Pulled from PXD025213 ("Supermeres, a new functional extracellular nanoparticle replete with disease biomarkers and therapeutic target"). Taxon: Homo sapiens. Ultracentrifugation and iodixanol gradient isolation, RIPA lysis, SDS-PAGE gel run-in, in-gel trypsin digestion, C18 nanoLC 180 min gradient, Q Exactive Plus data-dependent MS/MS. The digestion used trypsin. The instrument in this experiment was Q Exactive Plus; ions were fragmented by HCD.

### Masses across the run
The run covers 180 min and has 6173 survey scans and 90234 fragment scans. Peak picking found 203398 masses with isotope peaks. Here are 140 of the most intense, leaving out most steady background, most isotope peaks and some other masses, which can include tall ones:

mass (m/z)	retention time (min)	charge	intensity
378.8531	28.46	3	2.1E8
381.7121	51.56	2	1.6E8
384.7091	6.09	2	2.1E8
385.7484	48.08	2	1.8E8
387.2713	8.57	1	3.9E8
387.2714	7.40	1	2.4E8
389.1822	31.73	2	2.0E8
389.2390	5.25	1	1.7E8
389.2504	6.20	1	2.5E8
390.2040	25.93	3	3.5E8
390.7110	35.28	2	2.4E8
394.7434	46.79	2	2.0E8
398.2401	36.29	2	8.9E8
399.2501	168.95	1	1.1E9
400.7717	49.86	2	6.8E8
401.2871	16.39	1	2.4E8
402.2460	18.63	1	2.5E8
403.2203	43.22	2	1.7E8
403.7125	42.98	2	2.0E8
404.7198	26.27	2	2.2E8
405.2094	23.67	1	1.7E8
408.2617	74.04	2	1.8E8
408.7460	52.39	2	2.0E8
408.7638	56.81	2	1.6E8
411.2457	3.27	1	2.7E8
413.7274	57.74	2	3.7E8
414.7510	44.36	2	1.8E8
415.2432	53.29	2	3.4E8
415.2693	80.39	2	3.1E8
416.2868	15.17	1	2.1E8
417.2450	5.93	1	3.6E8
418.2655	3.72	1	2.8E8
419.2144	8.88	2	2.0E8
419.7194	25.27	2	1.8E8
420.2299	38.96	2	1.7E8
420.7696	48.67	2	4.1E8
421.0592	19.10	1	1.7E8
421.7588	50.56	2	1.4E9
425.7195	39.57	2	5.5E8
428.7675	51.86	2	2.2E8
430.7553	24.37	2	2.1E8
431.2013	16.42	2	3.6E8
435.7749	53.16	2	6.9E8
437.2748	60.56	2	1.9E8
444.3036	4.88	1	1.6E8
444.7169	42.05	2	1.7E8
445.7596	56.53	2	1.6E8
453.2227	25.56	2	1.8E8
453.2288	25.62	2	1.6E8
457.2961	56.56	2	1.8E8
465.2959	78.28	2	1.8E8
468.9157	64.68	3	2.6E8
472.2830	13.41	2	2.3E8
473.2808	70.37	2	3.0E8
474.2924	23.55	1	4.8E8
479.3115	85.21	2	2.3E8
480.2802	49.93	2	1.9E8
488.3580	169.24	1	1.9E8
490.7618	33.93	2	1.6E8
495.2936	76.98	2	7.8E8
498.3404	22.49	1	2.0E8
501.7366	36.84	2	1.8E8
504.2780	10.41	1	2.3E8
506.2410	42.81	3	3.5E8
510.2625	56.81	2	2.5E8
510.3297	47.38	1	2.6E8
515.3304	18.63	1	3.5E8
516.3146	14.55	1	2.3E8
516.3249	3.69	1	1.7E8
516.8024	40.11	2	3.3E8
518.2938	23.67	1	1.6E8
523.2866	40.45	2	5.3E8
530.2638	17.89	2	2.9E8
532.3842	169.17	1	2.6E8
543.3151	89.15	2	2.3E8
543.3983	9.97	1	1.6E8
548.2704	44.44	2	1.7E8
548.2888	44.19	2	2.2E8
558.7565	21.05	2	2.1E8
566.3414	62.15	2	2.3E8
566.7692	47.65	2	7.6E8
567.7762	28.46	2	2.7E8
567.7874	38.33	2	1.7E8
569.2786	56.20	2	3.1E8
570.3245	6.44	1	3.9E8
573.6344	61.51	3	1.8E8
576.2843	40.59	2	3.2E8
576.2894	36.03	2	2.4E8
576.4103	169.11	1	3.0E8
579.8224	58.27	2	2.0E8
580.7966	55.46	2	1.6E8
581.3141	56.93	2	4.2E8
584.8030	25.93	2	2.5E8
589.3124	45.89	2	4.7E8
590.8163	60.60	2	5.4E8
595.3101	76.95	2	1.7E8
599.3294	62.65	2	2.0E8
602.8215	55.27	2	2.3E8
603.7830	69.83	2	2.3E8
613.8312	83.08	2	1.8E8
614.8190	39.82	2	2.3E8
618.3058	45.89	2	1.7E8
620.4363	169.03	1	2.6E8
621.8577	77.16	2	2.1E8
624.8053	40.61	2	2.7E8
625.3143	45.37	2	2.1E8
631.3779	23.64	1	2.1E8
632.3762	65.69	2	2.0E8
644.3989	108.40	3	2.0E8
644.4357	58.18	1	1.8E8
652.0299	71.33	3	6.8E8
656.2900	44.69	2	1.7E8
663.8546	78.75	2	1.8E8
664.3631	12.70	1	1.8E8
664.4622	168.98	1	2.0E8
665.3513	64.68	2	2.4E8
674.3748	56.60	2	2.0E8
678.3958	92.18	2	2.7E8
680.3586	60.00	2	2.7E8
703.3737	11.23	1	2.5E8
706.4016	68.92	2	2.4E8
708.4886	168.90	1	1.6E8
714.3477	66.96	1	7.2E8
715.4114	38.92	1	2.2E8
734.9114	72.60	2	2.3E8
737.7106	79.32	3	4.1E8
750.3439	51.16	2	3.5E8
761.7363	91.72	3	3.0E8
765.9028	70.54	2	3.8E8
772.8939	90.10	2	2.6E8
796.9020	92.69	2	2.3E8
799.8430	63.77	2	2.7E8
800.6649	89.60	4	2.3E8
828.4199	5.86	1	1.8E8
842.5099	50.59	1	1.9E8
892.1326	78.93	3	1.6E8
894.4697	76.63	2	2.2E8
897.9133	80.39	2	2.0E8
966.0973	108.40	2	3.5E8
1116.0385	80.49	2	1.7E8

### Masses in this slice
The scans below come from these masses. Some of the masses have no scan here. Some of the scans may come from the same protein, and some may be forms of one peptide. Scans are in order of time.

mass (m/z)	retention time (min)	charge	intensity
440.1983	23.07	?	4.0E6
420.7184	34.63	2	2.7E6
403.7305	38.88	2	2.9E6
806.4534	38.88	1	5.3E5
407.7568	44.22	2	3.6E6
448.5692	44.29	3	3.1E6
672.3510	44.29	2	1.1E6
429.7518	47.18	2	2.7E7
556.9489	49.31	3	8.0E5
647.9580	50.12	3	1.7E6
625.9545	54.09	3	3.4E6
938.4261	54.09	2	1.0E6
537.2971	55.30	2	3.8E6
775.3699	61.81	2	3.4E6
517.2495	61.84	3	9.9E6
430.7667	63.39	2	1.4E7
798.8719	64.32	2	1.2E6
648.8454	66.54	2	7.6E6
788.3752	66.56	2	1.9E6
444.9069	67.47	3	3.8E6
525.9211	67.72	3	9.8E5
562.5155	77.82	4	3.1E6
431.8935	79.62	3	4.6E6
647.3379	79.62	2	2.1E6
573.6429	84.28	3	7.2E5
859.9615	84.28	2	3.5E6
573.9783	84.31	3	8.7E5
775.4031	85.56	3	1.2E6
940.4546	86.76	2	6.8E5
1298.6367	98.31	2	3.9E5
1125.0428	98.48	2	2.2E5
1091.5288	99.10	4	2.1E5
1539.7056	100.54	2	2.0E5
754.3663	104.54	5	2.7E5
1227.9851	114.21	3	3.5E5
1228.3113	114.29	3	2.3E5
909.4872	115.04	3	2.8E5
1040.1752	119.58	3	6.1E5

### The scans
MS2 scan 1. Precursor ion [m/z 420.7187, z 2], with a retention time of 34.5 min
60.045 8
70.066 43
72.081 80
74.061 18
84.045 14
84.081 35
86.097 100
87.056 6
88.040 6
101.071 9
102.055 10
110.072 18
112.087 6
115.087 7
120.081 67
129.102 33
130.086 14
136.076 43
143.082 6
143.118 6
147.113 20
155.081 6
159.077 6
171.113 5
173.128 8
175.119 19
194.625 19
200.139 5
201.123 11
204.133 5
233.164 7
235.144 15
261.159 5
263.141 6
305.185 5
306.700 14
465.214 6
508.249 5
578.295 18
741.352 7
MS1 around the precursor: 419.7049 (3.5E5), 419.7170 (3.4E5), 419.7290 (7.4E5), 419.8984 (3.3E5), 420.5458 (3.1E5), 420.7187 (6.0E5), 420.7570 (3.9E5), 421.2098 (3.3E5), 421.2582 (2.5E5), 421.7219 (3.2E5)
Possible peptides:
* VYLC[+57.0215]TGK	firm
Source protein: Extracellular matrix organizing protein FRAS1 (FRAS1, Q86XX4)
Fragment matches:
- 147.113: y1 +K
- 204.133: y2 +G
- 305.185: y3 +T
- 465.214: y4 +C[+57.0215]
- 578.295: y5 +L
- 741.352: y6 +Y
- 263.141: b2 +VY
- 129.102: y1-H2O
- 130.086: y1-NH3
- 235.144: a2
- 159.077: TG internal
- 72.081: Imm-V
- 74.061: Imm-T
- 84.081: Imm-K-NH3
- 86.097: Imm-L/I
- 136.076: Imm-Y

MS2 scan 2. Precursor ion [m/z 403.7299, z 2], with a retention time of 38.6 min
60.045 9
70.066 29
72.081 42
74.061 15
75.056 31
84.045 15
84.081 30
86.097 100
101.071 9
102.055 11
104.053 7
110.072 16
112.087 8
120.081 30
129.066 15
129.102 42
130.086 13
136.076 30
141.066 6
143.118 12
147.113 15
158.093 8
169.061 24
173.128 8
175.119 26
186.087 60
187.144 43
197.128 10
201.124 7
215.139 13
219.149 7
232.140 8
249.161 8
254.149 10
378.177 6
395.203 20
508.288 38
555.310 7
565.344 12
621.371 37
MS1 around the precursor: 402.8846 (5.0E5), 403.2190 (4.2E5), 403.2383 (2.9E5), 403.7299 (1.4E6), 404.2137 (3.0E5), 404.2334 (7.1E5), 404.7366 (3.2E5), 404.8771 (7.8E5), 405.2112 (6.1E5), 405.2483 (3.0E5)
Possible peptides:
* GQILYGR	firm
Source protein: Extracellular matrix organizing protein FRAS1 (FRAS1, Q86XX4) (or a close relative)
Fragment matches:
- 175.119: y1 +R
- 232.140: y2 +G
- 395.203: y3 +Y
- 508.288: y4 +L
- 621.371: y5 +I
- 186.087: b2 +GQ
- 378.177: y3-NH3
- 169.061: b2-NH3
- 158.093: a2
- 84.045: Imm-Q-NH3
- 86.097: Imm-L/I
- 101.071: Imm-Q
- 112.087: Imm-R-NH3
- 136.076: Imm-Y

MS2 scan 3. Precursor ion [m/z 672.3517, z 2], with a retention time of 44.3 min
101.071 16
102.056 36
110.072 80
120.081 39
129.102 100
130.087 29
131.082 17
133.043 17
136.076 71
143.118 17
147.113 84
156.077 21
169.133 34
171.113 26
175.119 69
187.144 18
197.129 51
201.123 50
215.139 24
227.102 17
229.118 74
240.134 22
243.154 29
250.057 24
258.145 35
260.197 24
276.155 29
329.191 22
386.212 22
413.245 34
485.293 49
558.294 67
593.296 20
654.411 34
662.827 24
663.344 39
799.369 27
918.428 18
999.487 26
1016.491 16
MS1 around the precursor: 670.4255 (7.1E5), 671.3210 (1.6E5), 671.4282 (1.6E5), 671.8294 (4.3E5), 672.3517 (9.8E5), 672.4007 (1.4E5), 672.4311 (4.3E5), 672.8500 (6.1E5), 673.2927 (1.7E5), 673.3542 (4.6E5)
Possible peptides:
* VEVSLSEDRGPR	good
Source protein: Extracellular matrix organizing protein FRAS1 (FRAS1, Q86XX4)
Fragment matches:
- 175.119: y1 +R
- 329.191: y3 +GP
- 485.293: y4 +R
- 558.294: y10^2
- 229.118: b2 +VE
- 799.369: y7-NH3
- 999.487: y9-NH3
- 201.123: a2
- 663.344: p-H2O^2
- 102.056: Imm-E

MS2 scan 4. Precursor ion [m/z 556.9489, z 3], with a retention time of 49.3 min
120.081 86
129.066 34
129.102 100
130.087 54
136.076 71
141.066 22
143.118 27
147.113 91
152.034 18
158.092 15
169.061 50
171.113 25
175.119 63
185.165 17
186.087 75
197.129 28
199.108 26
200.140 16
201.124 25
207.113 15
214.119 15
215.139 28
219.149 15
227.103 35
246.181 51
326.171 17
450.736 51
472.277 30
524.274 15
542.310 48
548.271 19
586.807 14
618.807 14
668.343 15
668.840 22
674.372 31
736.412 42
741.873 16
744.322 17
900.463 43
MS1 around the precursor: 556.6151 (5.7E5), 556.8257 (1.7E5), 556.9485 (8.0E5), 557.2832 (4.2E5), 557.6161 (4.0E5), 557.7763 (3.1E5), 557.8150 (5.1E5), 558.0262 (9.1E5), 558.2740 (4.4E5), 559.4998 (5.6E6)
Possible peptides:
* GQFVM[+15.9949]EHHTLPEVK via the M+1 peak	good
Source protein: Extracellular matrix organizing protein FRAS1 (FRAS1, Q86XX4)
Fragment matches:
- 147.113: y1 +K
- 246.181: y2 +V
- 472.277: y4 +PE
- 618.807: y10^2
- 668.343: y11^2 +V
- 741.873: y12^2 +F
- 186.087: b2 +GQ
- 129.102: y1-H2O
- 130.087: y1-NH3
- 586.807: y10-CH4SO^2
- 169.061: b2-NH3
- 158.092: a2
- 326.171: PEV internal
- 120.081: Imm-F
- 668.840: y11^2 iso1

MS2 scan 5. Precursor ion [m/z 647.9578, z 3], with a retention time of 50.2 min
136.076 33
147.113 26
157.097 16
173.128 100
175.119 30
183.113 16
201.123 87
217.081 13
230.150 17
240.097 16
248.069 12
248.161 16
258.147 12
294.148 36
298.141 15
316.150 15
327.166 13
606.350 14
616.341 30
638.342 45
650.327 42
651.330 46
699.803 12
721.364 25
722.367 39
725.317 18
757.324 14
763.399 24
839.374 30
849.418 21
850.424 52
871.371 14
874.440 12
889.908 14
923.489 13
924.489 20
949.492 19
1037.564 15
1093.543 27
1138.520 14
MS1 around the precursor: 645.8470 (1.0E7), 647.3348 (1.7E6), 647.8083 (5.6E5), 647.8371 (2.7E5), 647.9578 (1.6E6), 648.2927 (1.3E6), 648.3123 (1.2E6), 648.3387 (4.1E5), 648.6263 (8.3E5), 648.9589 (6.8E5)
Possible peptides:
* VTDIDSDDHQVM[+15.9949]YIM[+15.9949]K	good
Source protein: Extracellular matrix organizing protein FRAS1 (FRAS1, Q86XX4)
Fragment matches:
- 147.113: y1 +K
- 294.148: y2 +M[+15.9949]
- 699.803: y11^2
- 757.324: y12^2 +D
- 871.371: y14^2 +DI
- 201.123: b2 +VT
- 316.150: b3 +D
- 230.150: y2-CH4SO
- 725.317: y12-CH4SO^2
- 839.374: y14-CH4SO^2
- 183.113: b2-H2O
- 298.141: b3-H2O
- 173.128: a2
- 136.076: Imm-Y

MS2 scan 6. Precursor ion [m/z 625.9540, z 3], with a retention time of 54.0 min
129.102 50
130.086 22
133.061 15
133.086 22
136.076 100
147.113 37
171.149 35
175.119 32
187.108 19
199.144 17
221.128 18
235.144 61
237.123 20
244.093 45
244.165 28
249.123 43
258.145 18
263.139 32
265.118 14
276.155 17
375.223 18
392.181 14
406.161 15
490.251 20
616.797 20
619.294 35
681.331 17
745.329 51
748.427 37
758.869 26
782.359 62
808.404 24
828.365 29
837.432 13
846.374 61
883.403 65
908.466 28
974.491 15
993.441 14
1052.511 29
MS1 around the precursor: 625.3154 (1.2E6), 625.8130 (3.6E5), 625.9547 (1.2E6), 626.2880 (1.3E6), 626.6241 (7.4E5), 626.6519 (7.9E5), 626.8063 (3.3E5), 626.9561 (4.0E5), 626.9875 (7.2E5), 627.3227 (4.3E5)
Possible peptides:
* RPM[+15.9949]ATGDTFTYEDVEK	firm
Source protein: Extracellular matrix organizing protein FRAS1 (FRAS1, Q86XX4)
Fragment matches:
- 147.113: y1 +K
- 276.155: y2 +E
- 375.223: y3 +V
- 490.251: y4 +D
- 619.294: y5 +E
- 782.359: y6 +Y
- 883.403: y7 +T
- 745.329: b7
- 846.374: b8 +T
- 993.441: b9 +F
- 129.102: y1-H2O
- 130.086: y1-NH3
- 258.145: y2-H2O
- 681.331: b7-CH4SO
- 828.365: b8-H2O
- 221.128: TF-CO internal
- 237.123: TY-CO internal
- 249.123: TF internal
- 265.118: TY internal
- 136.076: Imm-Y

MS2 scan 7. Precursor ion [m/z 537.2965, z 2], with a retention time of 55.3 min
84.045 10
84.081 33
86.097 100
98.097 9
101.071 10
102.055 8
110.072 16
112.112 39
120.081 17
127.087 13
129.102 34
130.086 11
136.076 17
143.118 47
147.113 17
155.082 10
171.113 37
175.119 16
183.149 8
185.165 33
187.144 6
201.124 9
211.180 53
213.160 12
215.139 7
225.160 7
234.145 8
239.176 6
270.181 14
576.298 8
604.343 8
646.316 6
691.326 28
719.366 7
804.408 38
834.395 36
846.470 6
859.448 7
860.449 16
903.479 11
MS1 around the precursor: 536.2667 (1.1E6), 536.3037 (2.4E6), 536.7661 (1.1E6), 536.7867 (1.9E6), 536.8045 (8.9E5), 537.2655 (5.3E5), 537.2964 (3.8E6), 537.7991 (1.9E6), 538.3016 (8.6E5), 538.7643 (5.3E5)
Possible peptides:
* GLVLDENSVK	firm
Source protein: Extracellular matrix organizing protein FRAS1 (FRAS1, Q86XX4)
Fragment matches:
- 147.113: y1 +K
- 576.298: y5
- 691.326: y6 +D
- 804.408: y7 +L
- 903.479: y8 +V
- 171.113: b2 +GL
- 270.181: b3 +V
- 129.102: y1-H2O
- 130.086: y1-NH3
- 143.118: a2
- 84.045: Imm-E-H2O
- 84.081: Imm-K-NH3
- 86.097: Imm-L/I
- 102.055: Imm-E

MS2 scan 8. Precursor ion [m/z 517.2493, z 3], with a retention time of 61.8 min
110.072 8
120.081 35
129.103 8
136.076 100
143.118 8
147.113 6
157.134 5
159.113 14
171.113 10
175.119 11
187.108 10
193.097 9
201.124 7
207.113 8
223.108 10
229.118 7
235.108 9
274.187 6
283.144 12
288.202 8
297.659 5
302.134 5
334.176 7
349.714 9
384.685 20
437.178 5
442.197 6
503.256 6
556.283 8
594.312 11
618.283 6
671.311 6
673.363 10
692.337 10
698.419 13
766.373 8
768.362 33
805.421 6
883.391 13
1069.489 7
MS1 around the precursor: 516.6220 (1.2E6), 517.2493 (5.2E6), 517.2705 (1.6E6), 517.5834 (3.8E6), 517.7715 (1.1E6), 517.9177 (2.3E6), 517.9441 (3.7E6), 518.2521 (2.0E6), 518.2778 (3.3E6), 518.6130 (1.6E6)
Possible peptides:
* LGYFSVDPDSHQGK	firm
Source protein: Glutamine--tRNA ligase (QARS1, P47897)
Fragment matches:
- 147.113: y1 +K
- 556.283: y5
- 671.311: y6 +D
- 768.362: y7 +P
- 384.685: y7^2
- 883.391: y8 +D
- 442.197: y8^2
- 1069.489: y10 +SV
- 171.113: b2 +LG
- 334.176: b3 +Y
- 129.103: y1-H2O
- 187.108: y2-NH3
- 143.118: a2
- 207.113: FS-CO internal
- 235.108: FS internal
- 302.134: SVD internal
- 437.178: PDSH internal
- 110.072: Imm-H
- 120.081: Imm-F
- 136.076: Imm-Y

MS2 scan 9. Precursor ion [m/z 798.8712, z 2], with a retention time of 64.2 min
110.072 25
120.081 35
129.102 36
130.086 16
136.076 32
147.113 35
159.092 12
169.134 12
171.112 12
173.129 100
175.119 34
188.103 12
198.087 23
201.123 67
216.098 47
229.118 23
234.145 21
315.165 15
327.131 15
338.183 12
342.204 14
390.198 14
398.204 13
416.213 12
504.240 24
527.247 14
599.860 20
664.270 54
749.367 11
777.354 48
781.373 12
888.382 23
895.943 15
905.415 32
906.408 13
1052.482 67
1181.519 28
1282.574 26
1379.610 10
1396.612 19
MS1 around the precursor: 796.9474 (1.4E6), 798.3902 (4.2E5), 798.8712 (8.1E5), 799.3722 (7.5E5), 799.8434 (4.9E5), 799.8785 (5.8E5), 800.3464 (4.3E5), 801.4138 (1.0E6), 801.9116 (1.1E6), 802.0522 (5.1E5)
Possible peptides:
* SLNTEFQLC[+57.0215]NNEK	firm
Source protein: Extracellular matrix organizing protein FRAS1 (FRAS1, Q86XX4)
Fragment matches:
- 147.113: y1 +K
- 390.198: y3 +NE
- 504.240: y4 +N
- 664.270: y5 +C[+57.0215]
- 777.354: y6 +L
- 905.415: y7 +Q
- 1052.482: y8 +F
- 1181.519: y9 +E
- 1282.574: y10 +T
- 1396.612: y11 +N
- 201.123: b2 +SL
- 315.165: b3 +N
- 416.213: b4 +T
- 129.102: y1-H2O
- 130.086: y1-NH3
- 888.382: y7-NH3
- 398.204: b4-H2O
- 527.247: b5-H2O
- 173.129: a2
- 188.103: NT-CO internal
- 198.087: NT-H2O internal
- 216.098: NT internal
- 120.081: Imm-F

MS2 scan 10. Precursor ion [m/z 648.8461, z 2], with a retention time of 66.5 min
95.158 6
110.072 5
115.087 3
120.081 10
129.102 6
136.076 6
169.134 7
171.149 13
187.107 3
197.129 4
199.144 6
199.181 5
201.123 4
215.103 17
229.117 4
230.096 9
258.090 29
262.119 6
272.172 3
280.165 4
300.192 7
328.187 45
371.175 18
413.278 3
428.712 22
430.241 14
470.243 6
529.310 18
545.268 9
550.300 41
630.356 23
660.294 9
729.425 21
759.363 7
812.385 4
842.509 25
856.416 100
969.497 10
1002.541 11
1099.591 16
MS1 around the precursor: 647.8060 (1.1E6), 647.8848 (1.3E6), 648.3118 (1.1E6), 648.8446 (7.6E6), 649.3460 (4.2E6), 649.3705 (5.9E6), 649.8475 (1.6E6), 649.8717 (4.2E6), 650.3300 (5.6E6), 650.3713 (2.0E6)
Possible peptides:
* VDILPVDDGTPR	firm
Source protein: Extracellular matrix organizing protein FRAS1 (FRAS1, Q86XX4)
Fragment matches:
- 272.172: y2 +PR
- 430.241: y4 +GT
- 545.268: y5 +D
- 660.294: y6 +D
- 759.363: y7 +V
- 856.416: y8 +P
- 428.712: y8^2
- 969.497: y9 +L
- 215.103: b2 +VD
- 328.187: b3 +I
- 187.107: a2
- 300.192: a3
- 169.134: PV-CO internal
- 197.129: PV internal
- 201.123: DI-CO internal
- 229.117: DI internal
Probable co-eluting peptide: VVPC[+57.0215]LVTPVTGR [z=2] - b2 199.144, y5 529.310, y6 630.356, y7 729.425, y8 842.509, y9 1002.541, y10 1099.591

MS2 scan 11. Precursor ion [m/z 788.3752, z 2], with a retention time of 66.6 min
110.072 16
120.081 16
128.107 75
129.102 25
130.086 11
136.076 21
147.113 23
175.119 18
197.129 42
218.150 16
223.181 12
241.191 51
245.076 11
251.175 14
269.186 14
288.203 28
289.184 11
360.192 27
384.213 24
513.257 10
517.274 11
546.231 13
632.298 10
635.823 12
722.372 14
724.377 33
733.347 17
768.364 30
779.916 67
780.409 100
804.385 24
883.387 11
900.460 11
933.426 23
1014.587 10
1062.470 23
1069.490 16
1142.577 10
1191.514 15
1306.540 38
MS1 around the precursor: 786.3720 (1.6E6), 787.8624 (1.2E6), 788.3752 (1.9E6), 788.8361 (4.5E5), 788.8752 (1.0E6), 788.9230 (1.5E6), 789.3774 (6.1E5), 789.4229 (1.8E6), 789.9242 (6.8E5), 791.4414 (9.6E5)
Possible peptides:
* [+26.0157]-LGYFSVDPDSHQGK	speculative
Source protein: Glutamine--tRNA ligase (QARS1, P47897), if the peptide is right
Fragment matches:
- 147.113: y1 +K
- 768.364: y7
- 883.387: y8 +D
- 1069.490: y10 +SV
- 197.129: b2 +[+26.0157]-LG
- 360.192: b3 +Y
- 129.102: y1-H2O
- 130.086: y1-NH3
- 110.072: Imm-H
- 120.081: Imm-F
- 136.076: Imm-Y

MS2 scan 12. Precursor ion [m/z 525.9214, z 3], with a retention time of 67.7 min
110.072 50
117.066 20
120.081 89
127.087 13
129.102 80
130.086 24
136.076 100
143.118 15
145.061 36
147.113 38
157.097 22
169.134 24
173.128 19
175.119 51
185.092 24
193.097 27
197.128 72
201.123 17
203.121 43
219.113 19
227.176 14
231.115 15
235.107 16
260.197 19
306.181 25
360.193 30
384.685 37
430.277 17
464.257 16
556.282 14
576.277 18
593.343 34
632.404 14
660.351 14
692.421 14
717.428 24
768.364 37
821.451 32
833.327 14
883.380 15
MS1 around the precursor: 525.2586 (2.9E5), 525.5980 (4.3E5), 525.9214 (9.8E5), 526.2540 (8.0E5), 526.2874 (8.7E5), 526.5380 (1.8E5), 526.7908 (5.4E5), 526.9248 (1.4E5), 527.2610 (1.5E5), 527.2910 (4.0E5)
Possible peptides:
* [+26.0157]-LGYFSVDPDSHQGK	tentative
Source protein: Glutamine--tRNA ligase (QARS1, P47897), if the peptide is right
Fragment matches:
- 147.113: y1 +K
- 556.282: y5
- 768.364: y7 +PD
- 384.685: y7^2
- 197.128: b2 +[+26.0157]-LG
- 360.193: b3 +Y
- 129.102: y1-H2O
- 130.086: y1-NH3
- 576.277: b5-H2O
- 169.134: a2
- 235.107: FS internal
- 110.072: Imm-H
- 120.081: Imm-F
- 136.076: Imm-Y

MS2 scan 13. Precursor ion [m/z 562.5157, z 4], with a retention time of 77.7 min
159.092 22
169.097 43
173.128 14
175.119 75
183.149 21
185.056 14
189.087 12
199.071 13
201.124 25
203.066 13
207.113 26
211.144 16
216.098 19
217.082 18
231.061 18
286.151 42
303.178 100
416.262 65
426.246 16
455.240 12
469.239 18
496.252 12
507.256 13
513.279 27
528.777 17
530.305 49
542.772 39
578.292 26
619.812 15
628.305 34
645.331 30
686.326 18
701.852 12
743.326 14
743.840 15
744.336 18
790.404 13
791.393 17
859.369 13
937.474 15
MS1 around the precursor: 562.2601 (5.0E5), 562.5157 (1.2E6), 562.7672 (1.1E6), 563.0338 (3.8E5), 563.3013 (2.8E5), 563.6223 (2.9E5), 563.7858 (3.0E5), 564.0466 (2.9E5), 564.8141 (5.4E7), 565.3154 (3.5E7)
Possible peptides:
* APLSFHHFFATDDDDNLQR via the M+1 peak	firm
Source protein: Extracellular matrix organizing protein FRAS1 (FRAS1, Q86XX4)
Fragment matches:
- 175.119: y1 +R
- 303.178: y2 +Q
- 416.262: y3 +L
- 530.305: y4 +N
- 645.331: y5 +D
- 169.097: b2 +AP
- 790.404: b7
- 937.474: b8 +F
- 469.239: b8^2
- 542.772: b9^2 +F
- 578.292: b10^2 +A
- 686.326: b12^2 +TD
- 743.840: b13^2 +D
- 286.151: y2-NH3
- 513.279: y4-NH3
- 628.305: y5-NH3
- 743.326: y6-NH3
- 619.812: b11-H2O^2
- 173.128: LS-CO internal
- 183.149: PL-CO internal
- 189.087: TD-CO internal
- 199.071: TD-H2O internal
- 201.124: LS internal
- 203.066: DD-CO internal
- 211.144: PL internal
- 217.082: TD internal
- 231.061: DD internal
- 744.336: b13^2 iso1

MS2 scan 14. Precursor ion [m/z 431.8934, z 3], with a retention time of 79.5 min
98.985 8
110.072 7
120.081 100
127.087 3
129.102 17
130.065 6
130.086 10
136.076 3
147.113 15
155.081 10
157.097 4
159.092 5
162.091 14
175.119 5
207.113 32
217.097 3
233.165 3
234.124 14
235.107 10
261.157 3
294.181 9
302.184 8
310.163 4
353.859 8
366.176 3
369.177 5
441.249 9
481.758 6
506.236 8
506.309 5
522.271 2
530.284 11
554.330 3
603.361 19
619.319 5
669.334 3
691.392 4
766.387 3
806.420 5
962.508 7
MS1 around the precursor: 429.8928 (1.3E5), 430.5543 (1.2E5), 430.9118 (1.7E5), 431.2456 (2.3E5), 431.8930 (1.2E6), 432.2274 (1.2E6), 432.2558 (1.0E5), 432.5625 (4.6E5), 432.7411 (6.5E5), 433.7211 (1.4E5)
Possible peptides:
* FSPGVDHIFFK	firm
Source protein: Extracellular matrix organizing protein FRAS1 (FRAS1, Q86XX4)
Fragment matches:
- 147.113: y1 +K
- 294.181: y2 +F
- 441.249: y3 +F
- 554.330: y4 +I
- 691.392: y5 +H
- 806.420: y6 +D
- 962.508: y8 +GV
- 481.758: y8^2
- 530.284: y9^2 +P
- 353.859: y9^3
- 235.107: b2 +FS
- 129.102: y1-H2O
- 130.086: y1-NH3
- 217.097: b2-H2O
- 207.113: a2
- 127.087: PG-CO internal
- 155.081: PG internal
- 157.097: GV internal
- 366.176: DHI internal
- 369.177: PGVD internal
- 506.236: PGVDH internal
- 619.319: PGVDHI internal
- 110.072: Imm-H
- 120.081: Imm-F

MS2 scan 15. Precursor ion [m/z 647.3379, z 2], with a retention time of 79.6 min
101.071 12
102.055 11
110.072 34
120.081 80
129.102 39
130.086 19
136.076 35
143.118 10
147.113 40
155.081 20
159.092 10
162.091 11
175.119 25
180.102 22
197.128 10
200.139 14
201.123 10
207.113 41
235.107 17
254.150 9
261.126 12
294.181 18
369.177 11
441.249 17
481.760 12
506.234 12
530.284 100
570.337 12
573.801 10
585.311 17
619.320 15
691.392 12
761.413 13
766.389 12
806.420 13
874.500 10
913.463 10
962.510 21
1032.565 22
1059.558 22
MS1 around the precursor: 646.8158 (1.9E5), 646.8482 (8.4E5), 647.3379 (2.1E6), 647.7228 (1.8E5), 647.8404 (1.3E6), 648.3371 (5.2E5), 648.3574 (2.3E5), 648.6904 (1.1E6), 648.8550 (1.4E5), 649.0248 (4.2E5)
Same neutral mass as scan 14, at another charge and at about the same time. The peaks in common include that scan's y1, y2, y3, y5, y6, y8, y8^2 and y9^2.
Possible peptides:
* FSPGVDHIFFK	firm
Source protein: Extracellular matrix organizing protein FRAS1 (FRAS1, Q86XX4)
Fragment matches:
- 147.113: y1 +K
- 294.181: y2 +F
- 441.249: y3 +F
- 691.392: y5 +HI
- 806.420: y6 +D
- 962.510: y8 +GV
- 481.760: y8^2
- 1059.558: y9 +P
- 530.284: y9^2
- 573.801: y10^2 +S
- 235.107: b2 +FS
- 129.102: y1-H2O
- 130.086: y1-NH3
- 207.113: a2
- 155.081: PG internal
- 254.150: PGV internal
- 369.177: PGVD internal
- 506.234: PGVDH internal
- 619.320: PGVDHI internal
- 110.072: Imm-H
- 120.081: Imm-F

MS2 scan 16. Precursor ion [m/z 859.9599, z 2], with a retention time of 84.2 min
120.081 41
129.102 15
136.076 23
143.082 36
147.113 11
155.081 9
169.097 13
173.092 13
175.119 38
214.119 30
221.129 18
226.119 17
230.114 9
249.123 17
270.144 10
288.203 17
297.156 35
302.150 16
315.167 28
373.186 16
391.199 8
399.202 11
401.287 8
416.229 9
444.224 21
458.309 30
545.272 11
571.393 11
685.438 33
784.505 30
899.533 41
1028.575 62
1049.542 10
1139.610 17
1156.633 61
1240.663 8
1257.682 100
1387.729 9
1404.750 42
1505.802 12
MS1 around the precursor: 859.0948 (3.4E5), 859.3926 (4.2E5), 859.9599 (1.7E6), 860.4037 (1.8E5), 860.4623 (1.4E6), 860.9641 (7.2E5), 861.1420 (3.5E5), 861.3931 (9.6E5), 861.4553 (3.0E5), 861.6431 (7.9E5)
Possible peptides:
* AAATFTQEDVNLGLIR	firm
Source protein: Extracellular matrix organizing protein FRAS1 (FRAS1, Q86XX4)
Fragment matches:
- 175.119: y1 +R
- 288.203: y2 +I
- 401.287: y3 +L
- 458.309: y4 +G
- 571.393: y5 +L
- 685.438: y6 +N
- 784.505: y7 +V
- 899.533: y8 +D
- 1028.575: y9 +E
- 1156.633: y10 +Q
- 1257.682: y11 +T
- 1404.750: y12 +F
- 1505.802: y13 +T
- 143.082: b2 +AA
- 214.119: b3 +A
- 315.167: b4 +T
- 1139.610: y10-NH3
- 1240.663: y11-NH3
- 1387.729: y12-NH3
- 297.156: b4-H2O
- 444.224: b5-H2O
- 545.272: b6-H2O
- 155.081: AT-H2O internal
- 173.092: AT internal
- 221.129: TF-CO internal
- 230.114: TQ internal
- 249.123: TF internal
- 391.199: AATF internal
- 120.081: Imm-F

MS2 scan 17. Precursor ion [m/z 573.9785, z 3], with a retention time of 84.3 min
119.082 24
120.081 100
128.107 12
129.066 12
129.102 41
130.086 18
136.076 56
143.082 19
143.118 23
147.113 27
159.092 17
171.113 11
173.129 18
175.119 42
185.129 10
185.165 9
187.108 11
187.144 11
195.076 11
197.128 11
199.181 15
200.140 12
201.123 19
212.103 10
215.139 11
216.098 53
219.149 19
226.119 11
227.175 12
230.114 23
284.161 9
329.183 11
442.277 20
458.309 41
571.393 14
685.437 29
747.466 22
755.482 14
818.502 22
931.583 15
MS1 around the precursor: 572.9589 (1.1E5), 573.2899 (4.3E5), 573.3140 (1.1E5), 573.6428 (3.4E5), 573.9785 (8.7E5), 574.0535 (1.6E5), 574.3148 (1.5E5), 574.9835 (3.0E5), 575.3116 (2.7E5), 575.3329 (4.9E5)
Possible peptides:
* AAATFTQEDVNLGLIR via the M+1 peak	good
Source protein: Extracellular matrix organizing protein FRAS1 (FRAS1, Q86XX4)
Fragment matches:
- 175.119: y1 +R
- 458.309: y4 +GLI
- 571.393: y5 +L
- 685.437: y6 +N
- 143.082: b2 +AA
- 120.081: Imm-F

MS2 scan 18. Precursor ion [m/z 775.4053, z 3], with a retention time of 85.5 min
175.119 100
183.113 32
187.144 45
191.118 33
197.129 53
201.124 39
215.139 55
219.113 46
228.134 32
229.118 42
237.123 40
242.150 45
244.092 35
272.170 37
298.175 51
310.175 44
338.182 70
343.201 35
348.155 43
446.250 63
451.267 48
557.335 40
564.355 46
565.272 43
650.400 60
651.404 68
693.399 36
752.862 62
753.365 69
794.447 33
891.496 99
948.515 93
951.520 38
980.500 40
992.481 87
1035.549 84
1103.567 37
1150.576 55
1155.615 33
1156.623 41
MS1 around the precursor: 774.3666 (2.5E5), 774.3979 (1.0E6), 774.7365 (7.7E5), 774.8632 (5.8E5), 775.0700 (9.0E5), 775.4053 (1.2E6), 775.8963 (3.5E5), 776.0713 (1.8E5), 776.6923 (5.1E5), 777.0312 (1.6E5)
Possible peptides:
* ITTLQLSATDQDSGPTELIYR via the M+2 peak	firm
Source protein: Extracellular matrix organizing protein FRAS1 (FRAS1, Q86XX4)
Fragment matches:
- 175.119: y1 +R
- 338.182: y2 +Y
- 451.267: y3 +I
- 564.355: y4 +L
- 693.399: y5 +E
- 794.447: y6 +T
- 891.496: y7 +P
- 446.250: y7^2
- 948.515: y8 +G
- 1035.549: y9 +S
- 1150.576: y10 +D
- 215.139: b2 +IT
- 557.335: b5 +TLQ
- 197.129: b2-H2O
- 298.175: b3-H2O
- 187.144: a2
- 183.113: LS-H2O internal
- 201.124: LS internal
- 242.150: LQ internal
- 244.092: DQ internal
- 343.201: TLQ internal

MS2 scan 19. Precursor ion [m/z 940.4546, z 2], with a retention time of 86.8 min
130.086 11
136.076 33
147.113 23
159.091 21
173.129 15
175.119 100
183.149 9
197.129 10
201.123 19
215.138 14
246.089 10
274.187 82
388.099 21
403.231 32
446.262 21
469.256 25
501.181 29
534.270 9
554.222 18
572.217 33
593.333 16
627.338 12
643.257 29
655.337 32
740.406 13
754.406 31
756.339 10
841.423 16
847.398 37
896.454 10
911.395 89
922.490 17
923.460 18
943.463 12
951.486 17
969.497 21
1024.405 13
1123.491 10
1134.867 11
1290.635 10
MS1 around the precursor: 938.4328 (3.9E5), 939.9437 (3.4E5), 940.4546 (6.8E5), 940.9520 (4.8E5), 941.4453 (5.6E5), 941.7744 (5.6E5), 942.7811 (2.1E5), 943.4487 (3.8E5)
Possible peptides:
* AFIHWVSQPLM[+15.9949]C[+47.9847]EVR	good
Source protein: Glutamine--tRNA ligase (QARS1, P47897)
Fragment matches:
- 175.119: y1 +R
- 274.187: y2 +V
- 403.231: y3 +E
- 554.222: y4 +C[+47.9847]
- 911.395: y7 +PLM[+15.9949]
- 469.256: b4
- 655.337: b5 +W
- 754.406: b6 +V
- 969.497: b8 +SQ
- 847.398: y7-CH4SO
- 951.486: b8-H2O
- 627.338: a5
- 159.091: Imm-W

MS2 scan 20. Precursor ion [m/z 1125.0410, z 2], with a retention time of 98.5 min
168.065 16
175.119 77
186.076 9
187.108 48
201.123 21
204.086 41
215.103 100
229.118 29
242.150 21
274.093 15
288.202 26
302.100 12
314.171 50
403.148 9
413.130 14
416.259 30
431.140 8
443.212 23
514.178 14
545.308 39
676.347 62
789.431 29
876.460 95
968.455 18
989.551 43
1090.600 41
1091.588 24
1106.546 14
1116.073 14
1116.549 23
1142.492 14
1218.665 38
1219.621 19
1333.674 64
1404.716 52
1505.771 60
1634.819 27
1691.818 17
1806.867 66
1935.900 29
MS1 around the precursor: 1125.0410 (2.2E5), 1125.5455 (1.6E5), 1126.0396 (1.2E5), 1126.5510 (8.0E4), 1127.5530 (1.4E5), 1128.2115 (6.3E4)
Possible peptides:
* DVVEN[+0.9840]GETADQTLSLMEQLR	firm
Source protein: Glutamine--tRNA ligase (QARS1, P47897)
Fragment matches:
- 175.119: y1 +R
- 288.202: y2 +L
- 416.259: y3 +Q
- 545.308: y4 +E
- 676.347: y5 +M
- 789.431: y6 +L
- 876.460: y7 +S
- 989.551: y8 +L
- 1090.600: y9 +T
- 1218.665: y10 +Q
- 1333.674: y11 +D
- 1404.716: y12 +A
- 1505.771: y13 +T
- 1634.819: y14 +E
- 1691.818: y15 +G
- 1806.867: y16 +N[+0.9840]
- 1935.900: y17 +E
- 968.455: y17^2
- 215.103: b2 +DV
- 314.171: b3 +V
- 443.212: b4 +E
- 187.108: a2
- 201.123: LS internal
- 229.118: VE internal
- 242.150: QL internal
- 302.100: EN[+0.9840]G internal
- 403.148: N[+0.9840]GET internal
- 431.140: EN[+0.9840]GE internal

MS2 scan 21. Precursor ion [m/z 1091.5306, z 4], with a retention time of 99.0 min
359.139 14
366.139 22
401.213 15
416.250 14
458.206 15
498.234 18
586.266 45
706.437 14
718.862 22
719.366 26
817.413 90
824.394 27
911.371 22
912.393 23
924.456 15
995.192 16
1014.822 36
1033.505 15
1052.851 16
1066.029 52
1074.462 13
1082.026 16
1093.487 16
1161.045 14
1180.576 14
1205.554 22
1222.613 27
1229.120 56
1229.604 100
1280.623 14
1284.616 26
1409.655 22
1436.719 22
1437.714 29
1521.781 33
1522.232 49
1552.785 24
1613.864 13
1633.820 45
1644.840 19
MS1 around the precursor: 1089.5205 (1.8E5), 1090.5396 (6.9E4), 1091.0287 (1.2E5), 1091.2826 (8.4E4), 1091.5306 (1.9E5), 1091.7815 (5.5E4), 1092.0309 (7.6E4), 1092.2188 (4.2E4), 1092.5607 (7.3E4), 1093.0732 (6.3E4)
Possible peptides:
* DYSGEYTIYLIPC[+57.0215]TVQPTQPWVDPGEKPLAC[+57.0215]TAHAPER via the M+3 peak	speculative
* DYSGEYTIYLIPC[+57.0215]TVQPTQ[+0.9840]PWVDPGEKPLAC[+57.0215]TAHAPER via the M+2 peak	speculative
* DYSGEYTIYLIPC[+57.0215]TVQ[+0.9840]PTQPWVDPGEKPLAC[+57.0215]TAHAPER via the M+2 peak	speculative
The 1 Da shift has two readings: isotope or deamidation.
Source protein: Extracellular matrix organizing protein FRAS1 (FRAS1, Q86XX4), if the peptide is right
Fragment matches (first sequence):
- 401.213: y3 +PER
- 1222.613: y11
- 1633.820: y15
- 817.413: y15^2
- 924.456: y17^2 +VD
- 1066.029: y19^2 +PW
- 1180.576: y21^2 +TQ
- 1229.120: y22^2 +P
- 1014.822: y27^3
- 1205.554: b10
- 1284.616: y23-NH3^2
- 911.371: b8-H2O
- 1074.462: b9-H2O
- 359.139: PC[+57.0215]T internal
- 458.206: PC[+57.0215]TV internal
- 498.234: PWVD internal
- 586.266: PC[+57.0215]TVQ internal

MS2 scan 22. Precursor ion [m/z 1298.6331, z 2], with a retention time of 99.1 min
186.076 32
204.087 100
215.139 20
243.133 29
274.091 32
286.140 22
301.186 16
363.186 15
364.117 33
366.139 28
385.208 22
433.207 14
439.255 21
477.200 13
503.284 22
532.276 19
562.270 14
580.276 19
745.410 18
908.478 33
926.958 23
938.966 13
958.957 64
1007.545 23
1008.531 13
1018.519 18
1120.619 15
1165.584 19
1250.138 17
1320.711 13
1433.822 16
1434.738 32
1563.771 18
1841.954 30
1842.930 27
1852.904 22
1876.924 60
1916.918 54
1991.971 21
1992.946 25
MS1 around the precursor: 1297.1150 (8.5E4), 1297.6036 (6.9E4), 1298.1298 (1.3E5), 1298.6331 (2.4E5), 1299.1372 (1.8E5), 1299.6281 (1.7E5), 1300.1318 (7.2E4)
Possible peptides:
* ELLTM[+15.9949]DPDTEDAQLVYEITTGPK via the M+1 peak	firm
Source protein: Extracellular matrix organizing protein FRAS1 (FRAS1, Q86XX4)
Fragment matches:
- 301.186: y3 +GPK
- 503.284: y5 +TT
- 745.410: y7 +EI
- 908.478: y8 +Y
- 1007.545: y9 +V
- 1120.619: y10 +L
- 1434.738: y13 +DAQ
- 1563.771: y14 +E
- 1876.924: y17 +PDT
- 938.966: y17^2
- 1991.971: y18 +D
- 243.133: b2 +EL
- 385.208: y4-NH3
- 439.255: b4-H2O
- 215.139: a2
- 364.117: TM[+15.9949]D internal
- 477.200: LTM[+15.9949]D internal

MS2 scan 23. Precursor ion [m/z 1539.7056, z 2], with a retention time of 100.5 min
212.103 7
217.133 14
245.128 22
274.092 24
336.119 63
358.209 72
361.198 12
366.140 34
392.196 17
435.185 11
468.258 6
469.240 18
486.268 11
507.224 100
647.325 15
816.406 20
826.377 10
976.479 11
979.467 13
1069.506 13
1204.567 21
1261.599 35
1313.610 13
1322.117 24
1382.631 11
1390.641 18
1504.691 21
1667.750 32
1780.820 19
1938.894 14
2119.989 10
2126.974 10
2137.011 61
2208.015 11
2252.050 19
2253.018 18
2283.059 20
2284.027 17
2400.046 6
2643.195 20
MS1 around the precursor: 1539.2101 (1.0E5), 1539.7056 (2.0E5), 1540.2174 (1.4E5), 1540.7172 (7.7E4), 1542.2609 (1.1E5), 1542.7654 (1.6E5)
Possible peptides:
* DGYVPFFDPTGTIYNEGPQYGC[+57.0215]IQPNK via the M+1 peak	firm
Source protein: Extracellular matrix organizing protein FRAS1 (FRAS1, Q86XX4)
Fragment matches:
- 358.209: y3 +PNK
- 486.268: y4 +Q
- 816.406: y7 +GC[+57.0215]I
- 979.467: y8 +Y
- 1204.567: y10 +PQ
- 1261.599: y11 +G
- 1390.641: y12 +E
- 1504.691: y13 +N
- 1667.750: y14 +Y
- 1780.820: y15 +I
- 1938.894: y17 +GT
- 2137.011: y19 +PT
- 2252.050: y20 +D
- 2643.195: y23 +PFF
- 1322.117: y23^2
- 336.119: b3 +DGY
- 435.185: b4 +V
- 826.377: b7 +PFF
- 468.258: y4-H2O
- 469.240: y4-NH3
- 2119.989: y19-NH3
- 1313.610: y23-NH3^2
- 212.103: PN internal
- 217.133: PF-CO internal
- 245.128: PF internal
- 392.196: PFF internal
- 507.224: PFFD internal

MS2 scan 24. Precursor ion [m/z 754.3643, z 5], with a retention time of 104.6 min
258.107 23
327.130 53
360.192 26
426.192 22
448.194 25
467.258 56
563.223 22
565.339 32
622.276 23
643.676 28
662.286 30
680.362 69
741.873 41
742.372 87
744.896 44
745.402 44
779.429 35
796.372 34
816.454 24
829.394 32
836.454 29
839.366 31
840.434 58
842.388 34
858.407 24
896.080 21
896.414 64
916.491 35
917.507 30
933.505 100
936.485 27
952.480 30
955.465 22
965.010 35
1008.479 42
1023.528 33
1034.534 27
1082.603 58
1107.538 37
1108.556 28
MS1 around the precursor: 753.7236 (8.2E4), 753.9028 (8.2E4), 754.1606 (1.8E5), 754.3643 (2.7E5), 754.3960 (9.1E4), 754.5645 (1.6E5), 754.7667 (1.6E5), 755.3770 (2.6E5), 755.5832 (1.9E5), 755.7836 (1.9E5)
Possible peptides:
* YFHDVPFEAHFASELPDFHVVSNM[+15.9949]PGVDGFTLK via the M+2 peak	fair
* YFHDVPFEAHFASELPDFHVVSN[+0.9840]M[+15.9949]PGVDGFTLK via the M+1 peak	speculative
The 1 Da shift has two readings: isotope or deamidation.
Source protein: Extracellular matrix organizing protein FRAS1 (FRAS1, Q86XX4)
Fragment matches (first sequence):
- 565.339: y5
- 680.362: y6 +D
- 779.429: y7 +V
- 836.454: y8 +G
- 933.505: y9 +P
- 467.258: y9^2
- 448.194: b3 +YFH
- 563.223: b4 +D
- 662.286: b5 +V
- 622.276: b10^2
- 839.366: b14^2
- 896.080: b23^3
- 916.491: y9-NH3
- 896.414: b23^3 iso1

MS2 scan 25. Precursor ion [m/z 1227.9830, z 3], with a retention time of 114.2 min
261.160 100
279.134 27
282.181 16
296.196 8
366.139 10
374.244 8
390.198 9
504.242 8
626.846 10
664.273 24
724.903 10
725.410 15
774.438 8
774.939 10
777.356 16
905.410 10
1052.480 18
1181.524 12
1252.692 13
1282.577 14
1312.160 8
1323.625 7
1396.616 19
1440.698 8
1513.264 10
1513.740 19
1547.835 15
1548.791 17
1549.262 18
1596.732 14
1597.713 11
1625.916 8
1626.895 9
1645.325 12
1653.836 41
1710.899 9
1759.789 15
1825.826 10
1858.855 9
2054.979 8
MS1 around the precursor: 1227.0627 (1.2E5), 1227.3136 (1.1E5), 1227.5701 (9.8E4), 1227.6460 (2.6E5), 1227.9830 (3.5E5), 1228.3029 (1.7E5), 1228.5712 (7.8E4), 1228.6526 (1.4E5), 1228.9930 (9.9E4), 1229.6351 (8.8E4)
Possible peptides:
* FLIPIAFQQTNRPVPVVYSLNTEFQLC[+57.0215]NNEK via the M+2 peak	fair
* FLIPIAFQQTN[+0.9840]RPVPVVYSLNTEFQLC[+57.0215]NNEK via the M+1 peak	speculative
The 1 Da shift has two readings: isotope or deamidation.
Source protein: Extracellular matrix organizing protein FRAS1 (FRAS1, Q86XX4)
Fragment matches (first sequence):
- 390.198: y3 +NEK
- 504.242: y4 +N
- 664.273: y5 +C[+57.0215]
- 777.356: y6 +L
- 905.410: y7 +Q
- 1052.480: y8 +F
- 1181.524: y9 +E
- 1282.577: y10 +T
- 1396.616: y11 +N
- 1596.732: y13 +SL
- 1759.789: y14 +Y
- 1858.855: y15 +V
- 2054.979: y17 +PV
- 1653.836: y28^2
- 261.160: b2 +FL
- 374.244: b3 +I
- 1625.916: b14
- 1645.325: y28-NH3^2
- 282.181: PIA internal
- 296.196: VPV internal

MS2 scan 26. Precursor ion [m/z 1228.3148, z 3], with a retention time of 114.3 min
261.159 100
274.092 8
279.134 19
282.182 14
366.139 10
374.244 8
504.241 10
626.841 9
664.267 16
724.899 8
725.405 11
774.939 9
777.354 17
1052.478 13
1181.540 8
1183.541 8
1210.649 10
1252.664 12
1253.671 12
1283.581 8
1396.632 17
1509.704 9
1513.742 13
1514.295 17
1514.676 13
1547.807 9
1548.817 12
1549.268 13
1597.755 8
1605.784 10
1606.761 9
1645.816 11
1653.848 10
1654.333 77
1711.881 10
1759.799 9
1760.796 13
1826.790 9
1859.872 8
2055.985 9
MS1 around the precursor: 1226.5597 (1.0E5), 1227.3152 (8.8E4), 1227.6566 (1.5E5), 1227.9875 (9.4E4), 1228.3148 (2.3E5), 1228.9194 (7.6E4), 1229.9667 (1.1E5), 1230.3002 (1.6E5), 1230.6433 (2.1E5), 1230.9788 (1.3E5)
Possible peptides:
* FLIPIAFQQTN[+0.9840]RPVPVVYSLNTEFQLC[+57.0215]NNEK via the M+2 peak	tentative
* FLIPIAFQ[+0.9840]QTNRPVPVVYSLNTEFQLC[+57.0215]NNEK via the M+2 peak	speculative
* FLIPIAFQQ[+0.9840]TNRPVPVVYSLNTEFQLC[+57.0215]NNEK via the M+2 peak	speculative
Source protein: Extracellular matrix organizing protein FRAS1 (FRAS1, Q86XX4)
Fragment matches (first sequence):
- 504.241: y4
- 664.267: y5 +C[+57.0215]
- 777.354: y6 +L
- 1052.478: y8 +FQ
- 1181.540: y9 +E
- 1396.632: y11 +NT
- 1509.704: y12 +L
- 1759.799: y14 +YS
- 1513.742: y25^2
- 1549.268: y26^2 +A
- 1605.784: y27^2 +I
- 1654.333: y28^2 +P
- 261.159: b2 +FL
- 374.244: b3 +I
- 1645.816: y28-NH3^2
- 282.182: PIA internal
- 1760.796: y14 iso1

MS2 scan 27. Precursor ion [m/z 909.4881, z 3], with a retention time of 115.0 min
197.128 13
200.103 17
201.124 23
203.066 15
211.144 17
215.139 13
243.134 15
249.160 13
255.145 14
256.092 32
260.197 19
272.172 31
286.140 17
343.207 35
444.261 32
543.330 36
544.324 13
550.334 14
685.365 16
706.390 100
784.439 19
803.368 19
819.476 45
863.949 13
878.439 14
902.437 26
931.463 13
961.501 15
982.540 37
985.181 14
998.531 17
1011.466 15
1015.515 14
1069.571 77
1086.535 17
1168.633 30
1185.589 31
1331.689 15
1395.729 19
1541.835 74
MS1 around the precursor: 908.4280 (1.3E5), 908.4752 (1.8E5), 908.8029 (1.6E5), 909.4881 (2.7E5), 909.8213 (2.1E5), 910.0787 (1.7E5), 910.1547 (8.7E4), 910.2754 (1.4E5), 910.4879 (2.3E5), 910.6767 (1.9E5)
Possible peptides:
* DSAQSFLTVHVPLYVSYIYVTAPR	good
Source protein: Extracellular matrix organizing protein FRAS1 (FRAS1, Q86XX4)
Fragment matches:
- 272.172: y2 +PR
- 343.207: y3 +A
- 444.261: y4 +T
- 543.330: y5 +V
- 706.390: y6 +Y
- 819.476: y7 +I
- 982.540: y8 +Y
- 1069.571: y9 +S
- 1168.633: y10 +V
- 1331.689: y11 +Y
- 1541.835: y13 +PL
- 203.066: b2 +DS
- 1086.535: b10
- 1185.589: b11 +V
- 1395.729: b13 +PL
- 255.145: y2-NH3
- 256.092: b3-H2O
- 931.463: b9-H2O
- 863.949: b16-H2O^2
- 197.128: VP internal
- 200.103: AQ internal
- 201.124: TV internal
- 211.144: PL internal
- 215.139: LT internal

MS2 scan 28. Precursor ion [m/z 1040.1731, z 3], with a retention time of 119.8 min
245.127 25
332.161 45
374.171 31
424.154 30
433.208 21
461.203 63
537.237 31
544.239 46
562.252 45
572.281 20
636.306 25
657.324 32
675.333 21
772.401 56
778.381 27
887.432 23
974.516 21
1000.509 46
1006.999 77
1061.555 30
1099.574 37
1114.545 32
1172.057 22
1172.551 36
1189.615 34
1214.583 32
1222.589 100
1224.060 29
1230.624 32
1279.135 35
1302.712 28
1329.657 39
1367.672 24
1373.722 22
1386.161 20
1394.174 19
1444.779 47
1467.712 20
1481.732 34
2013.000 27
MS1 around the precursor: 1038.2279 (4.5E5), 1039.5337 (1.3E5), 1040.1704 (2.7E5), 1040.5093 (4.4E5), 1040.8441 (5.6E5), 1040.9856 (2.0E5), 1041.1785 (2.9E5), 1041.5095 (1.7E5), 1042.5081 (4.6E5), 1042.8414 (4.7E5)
Possible peptides:
* SPFETITDNTPFTSVNHMVLDSIYFSR	firm
Source protein: Extracellular matrix organizing protein FRAS1 (FRAS1, Q86XX4)
Fragment matches:
- 572.281: y4
- 772.401: y6 +SI
- 887.432: y7 +D
- 1000.509: y8 +L
- 1099.574: y9 +V
- 1230.624: y10 +M
- 1367.672: y11 +H
- 1481.732: y12 +N
- 2013.000: y17
- 1006.999: y17^2
- 1114.545: y19^2 +NT
- 1172.057: y20^2 +D
- 1222.589: y21^2 +T
- 1279.135: y22^2 +I
- 1329.657: y23^2 +T
- 1394.174: y24^2 +E
- 1467.712: y25^2 +F
- 332.161: b3 +SPF
- 461.203: b4 +E
- 562.252: b5 +T
- 675.333: b6 +I
- 245.127: y2-NH3
- 544.239: b5-H2O
- 657.324: b6-H2O
- 433.208: a4
- 374.171: PFE internal
- 1172.551: y20^2 iso1

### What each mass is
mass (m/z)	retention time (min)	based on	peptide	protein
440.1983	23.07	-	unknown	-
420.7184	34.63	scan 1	VYLC[+57.0215]TGK	FRAS1
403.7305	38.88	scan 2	GQILYGR	FRAS1 (or a close relative)
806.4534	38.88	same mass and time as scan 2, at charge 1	GQILYGR	FRAS1 (or a close relative)
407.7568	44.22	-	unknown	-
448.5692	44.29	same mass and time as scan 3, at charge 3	VEVSLSEDRGPR	FRAS1
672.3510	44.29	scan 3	VEVSLSEDRGPR	FRAS1
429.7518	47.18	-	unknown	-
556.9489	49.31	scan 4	GQFVM[+15.9949]EHHTLPEVK via the M+1 peak	FRAS1
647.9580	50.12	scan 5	VTDIDSDDHQVM[+15.9949]YIM[+15.9949]K	FRAS1
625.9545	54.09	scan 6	RPM[+15.9949]ATGDTFTYEDVEK	FRAS1
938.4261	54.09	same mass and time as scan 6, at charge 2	RPM[+15.9949]ATGDTFTYEDVEK	FRAS1
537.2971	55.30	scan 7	GLVLDENSVK	FRAS1
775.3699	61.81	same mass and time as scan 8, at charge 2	LGYFSVDPDSHQGK	QARS1
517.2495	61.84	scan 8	LGYFSVDPDSHQGK	QARS1
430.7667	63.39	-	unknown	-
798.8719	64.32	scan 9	SLNTEFQLC[+57.0215]NNEK	FRAS1
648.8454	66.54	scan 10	VDILPVDDGTPR	FRAS1
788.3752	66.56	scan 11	[+26.0157]-LGYFSVDPDSHQGK (only a guess)	QARS1, if the peptide is right
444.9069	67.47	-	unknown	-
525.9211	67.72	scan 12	[+26.0157]-LGYFSVDPDSHQGK (only a guess)	QARS1, if the peptide is right
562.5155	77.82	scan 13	APLSFHHFFATDDDDNLQR via the M+1 peak	FRAS1
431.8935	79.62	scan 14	FSPGVDHIFFK	FRAS1
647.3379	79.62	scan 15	FSPGVDHIFFK	FRAS1
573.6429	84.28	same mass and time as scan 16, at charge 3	AAATFTQEDVNLGLIR	FRAS1
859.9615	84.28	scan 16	AAATFTQEDVNLGLIR	FRAS1
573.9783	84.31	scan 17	AAATFTQEDVNLGLIR via the M+1 peak	FRAS1
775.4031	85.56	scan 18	ITTLQLSATDQDSGPTELIYR via the M+2 peak	FRAS1
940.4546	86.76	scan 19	AFIHWVSQPLM[+15.9949]C[+47.9847]EVR	QARS1
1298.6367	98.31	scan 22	ELLTM[+15.9949]DPDTEDAQLVYEITTGPK via the M+1 peak	FRAS1
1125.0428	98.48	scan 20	DVVEN[+0.9840]GETADQTLSLMEQLR	QARS1
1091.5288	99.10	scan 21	DYSGEYTIYLIPC[+57.0215]TVQPTQPWVDPGEKPLAC[+57.0215]TAHAPER via the M+3 peak (only a guess)	FRAS1, if the peptide is right
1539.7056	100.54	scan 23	DGYVPFFDPTGTIYNEGPQYGC[+57.0215]IQPNK via the M+1 peak	FRAS1
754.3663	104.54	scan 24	YFHDVPFEAHFASELPDFHVVSNM[+15.9949]PGVDGFTLK via the M+2 peak (uncertain)	FRAS1
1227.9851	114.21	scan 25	FLIPIAFQQTNRPVPVVYSLNTEFQLC[+57.0215]NNEK via the M+2 peak (uncertain)	FRAS1
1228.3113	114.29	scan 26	FLIPIAFQQTN[+0.9840]RPVPVVYSLNTEFQLC[+57.0215]NNEK via the M+2 peak (uncertain)	FRAS1
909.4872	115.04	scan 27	DSAQSFLTVHVPLYVSYIYVTAPR	FRAS1
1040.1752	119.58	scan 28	SPFETITDNTPFTSVNHMVLDSIYFSR	FRAS1

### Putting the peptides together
- Scans 1, 2, 3, 4, 5, 6, 7, 9, 10, 13, 14, 15, 16, 17, 18, 22, 23, 24, 25, 26, 27 and 28: 19 peptides of Extracellular matrix organizing protein FRAS1 (FRAS1, Q86XX4). These scans cover residues 1652-1667, 1701-1712, 1850-1868, 2104-2119, 2207-2216, 2218-2238, 2430-2441, 2466-2488, 2501-2516, 3099-3109, 3239-3265, 3462-3485, 3546-3559, 3639-3669, 3694-3700, 3720-3753 and 3773-3805 of its 4008 residues. 1 of the peptides could also come from a close relative. Scan 21 may belong here too.
- Scans 8, 19 and 20: 3 peptides of Glutamine--tRNA ligase (QARS1, P47897). These scans cover residues 206-225, 676-690 and 746-759 of its 775 residues. Scans 11 and 12 may belong here too.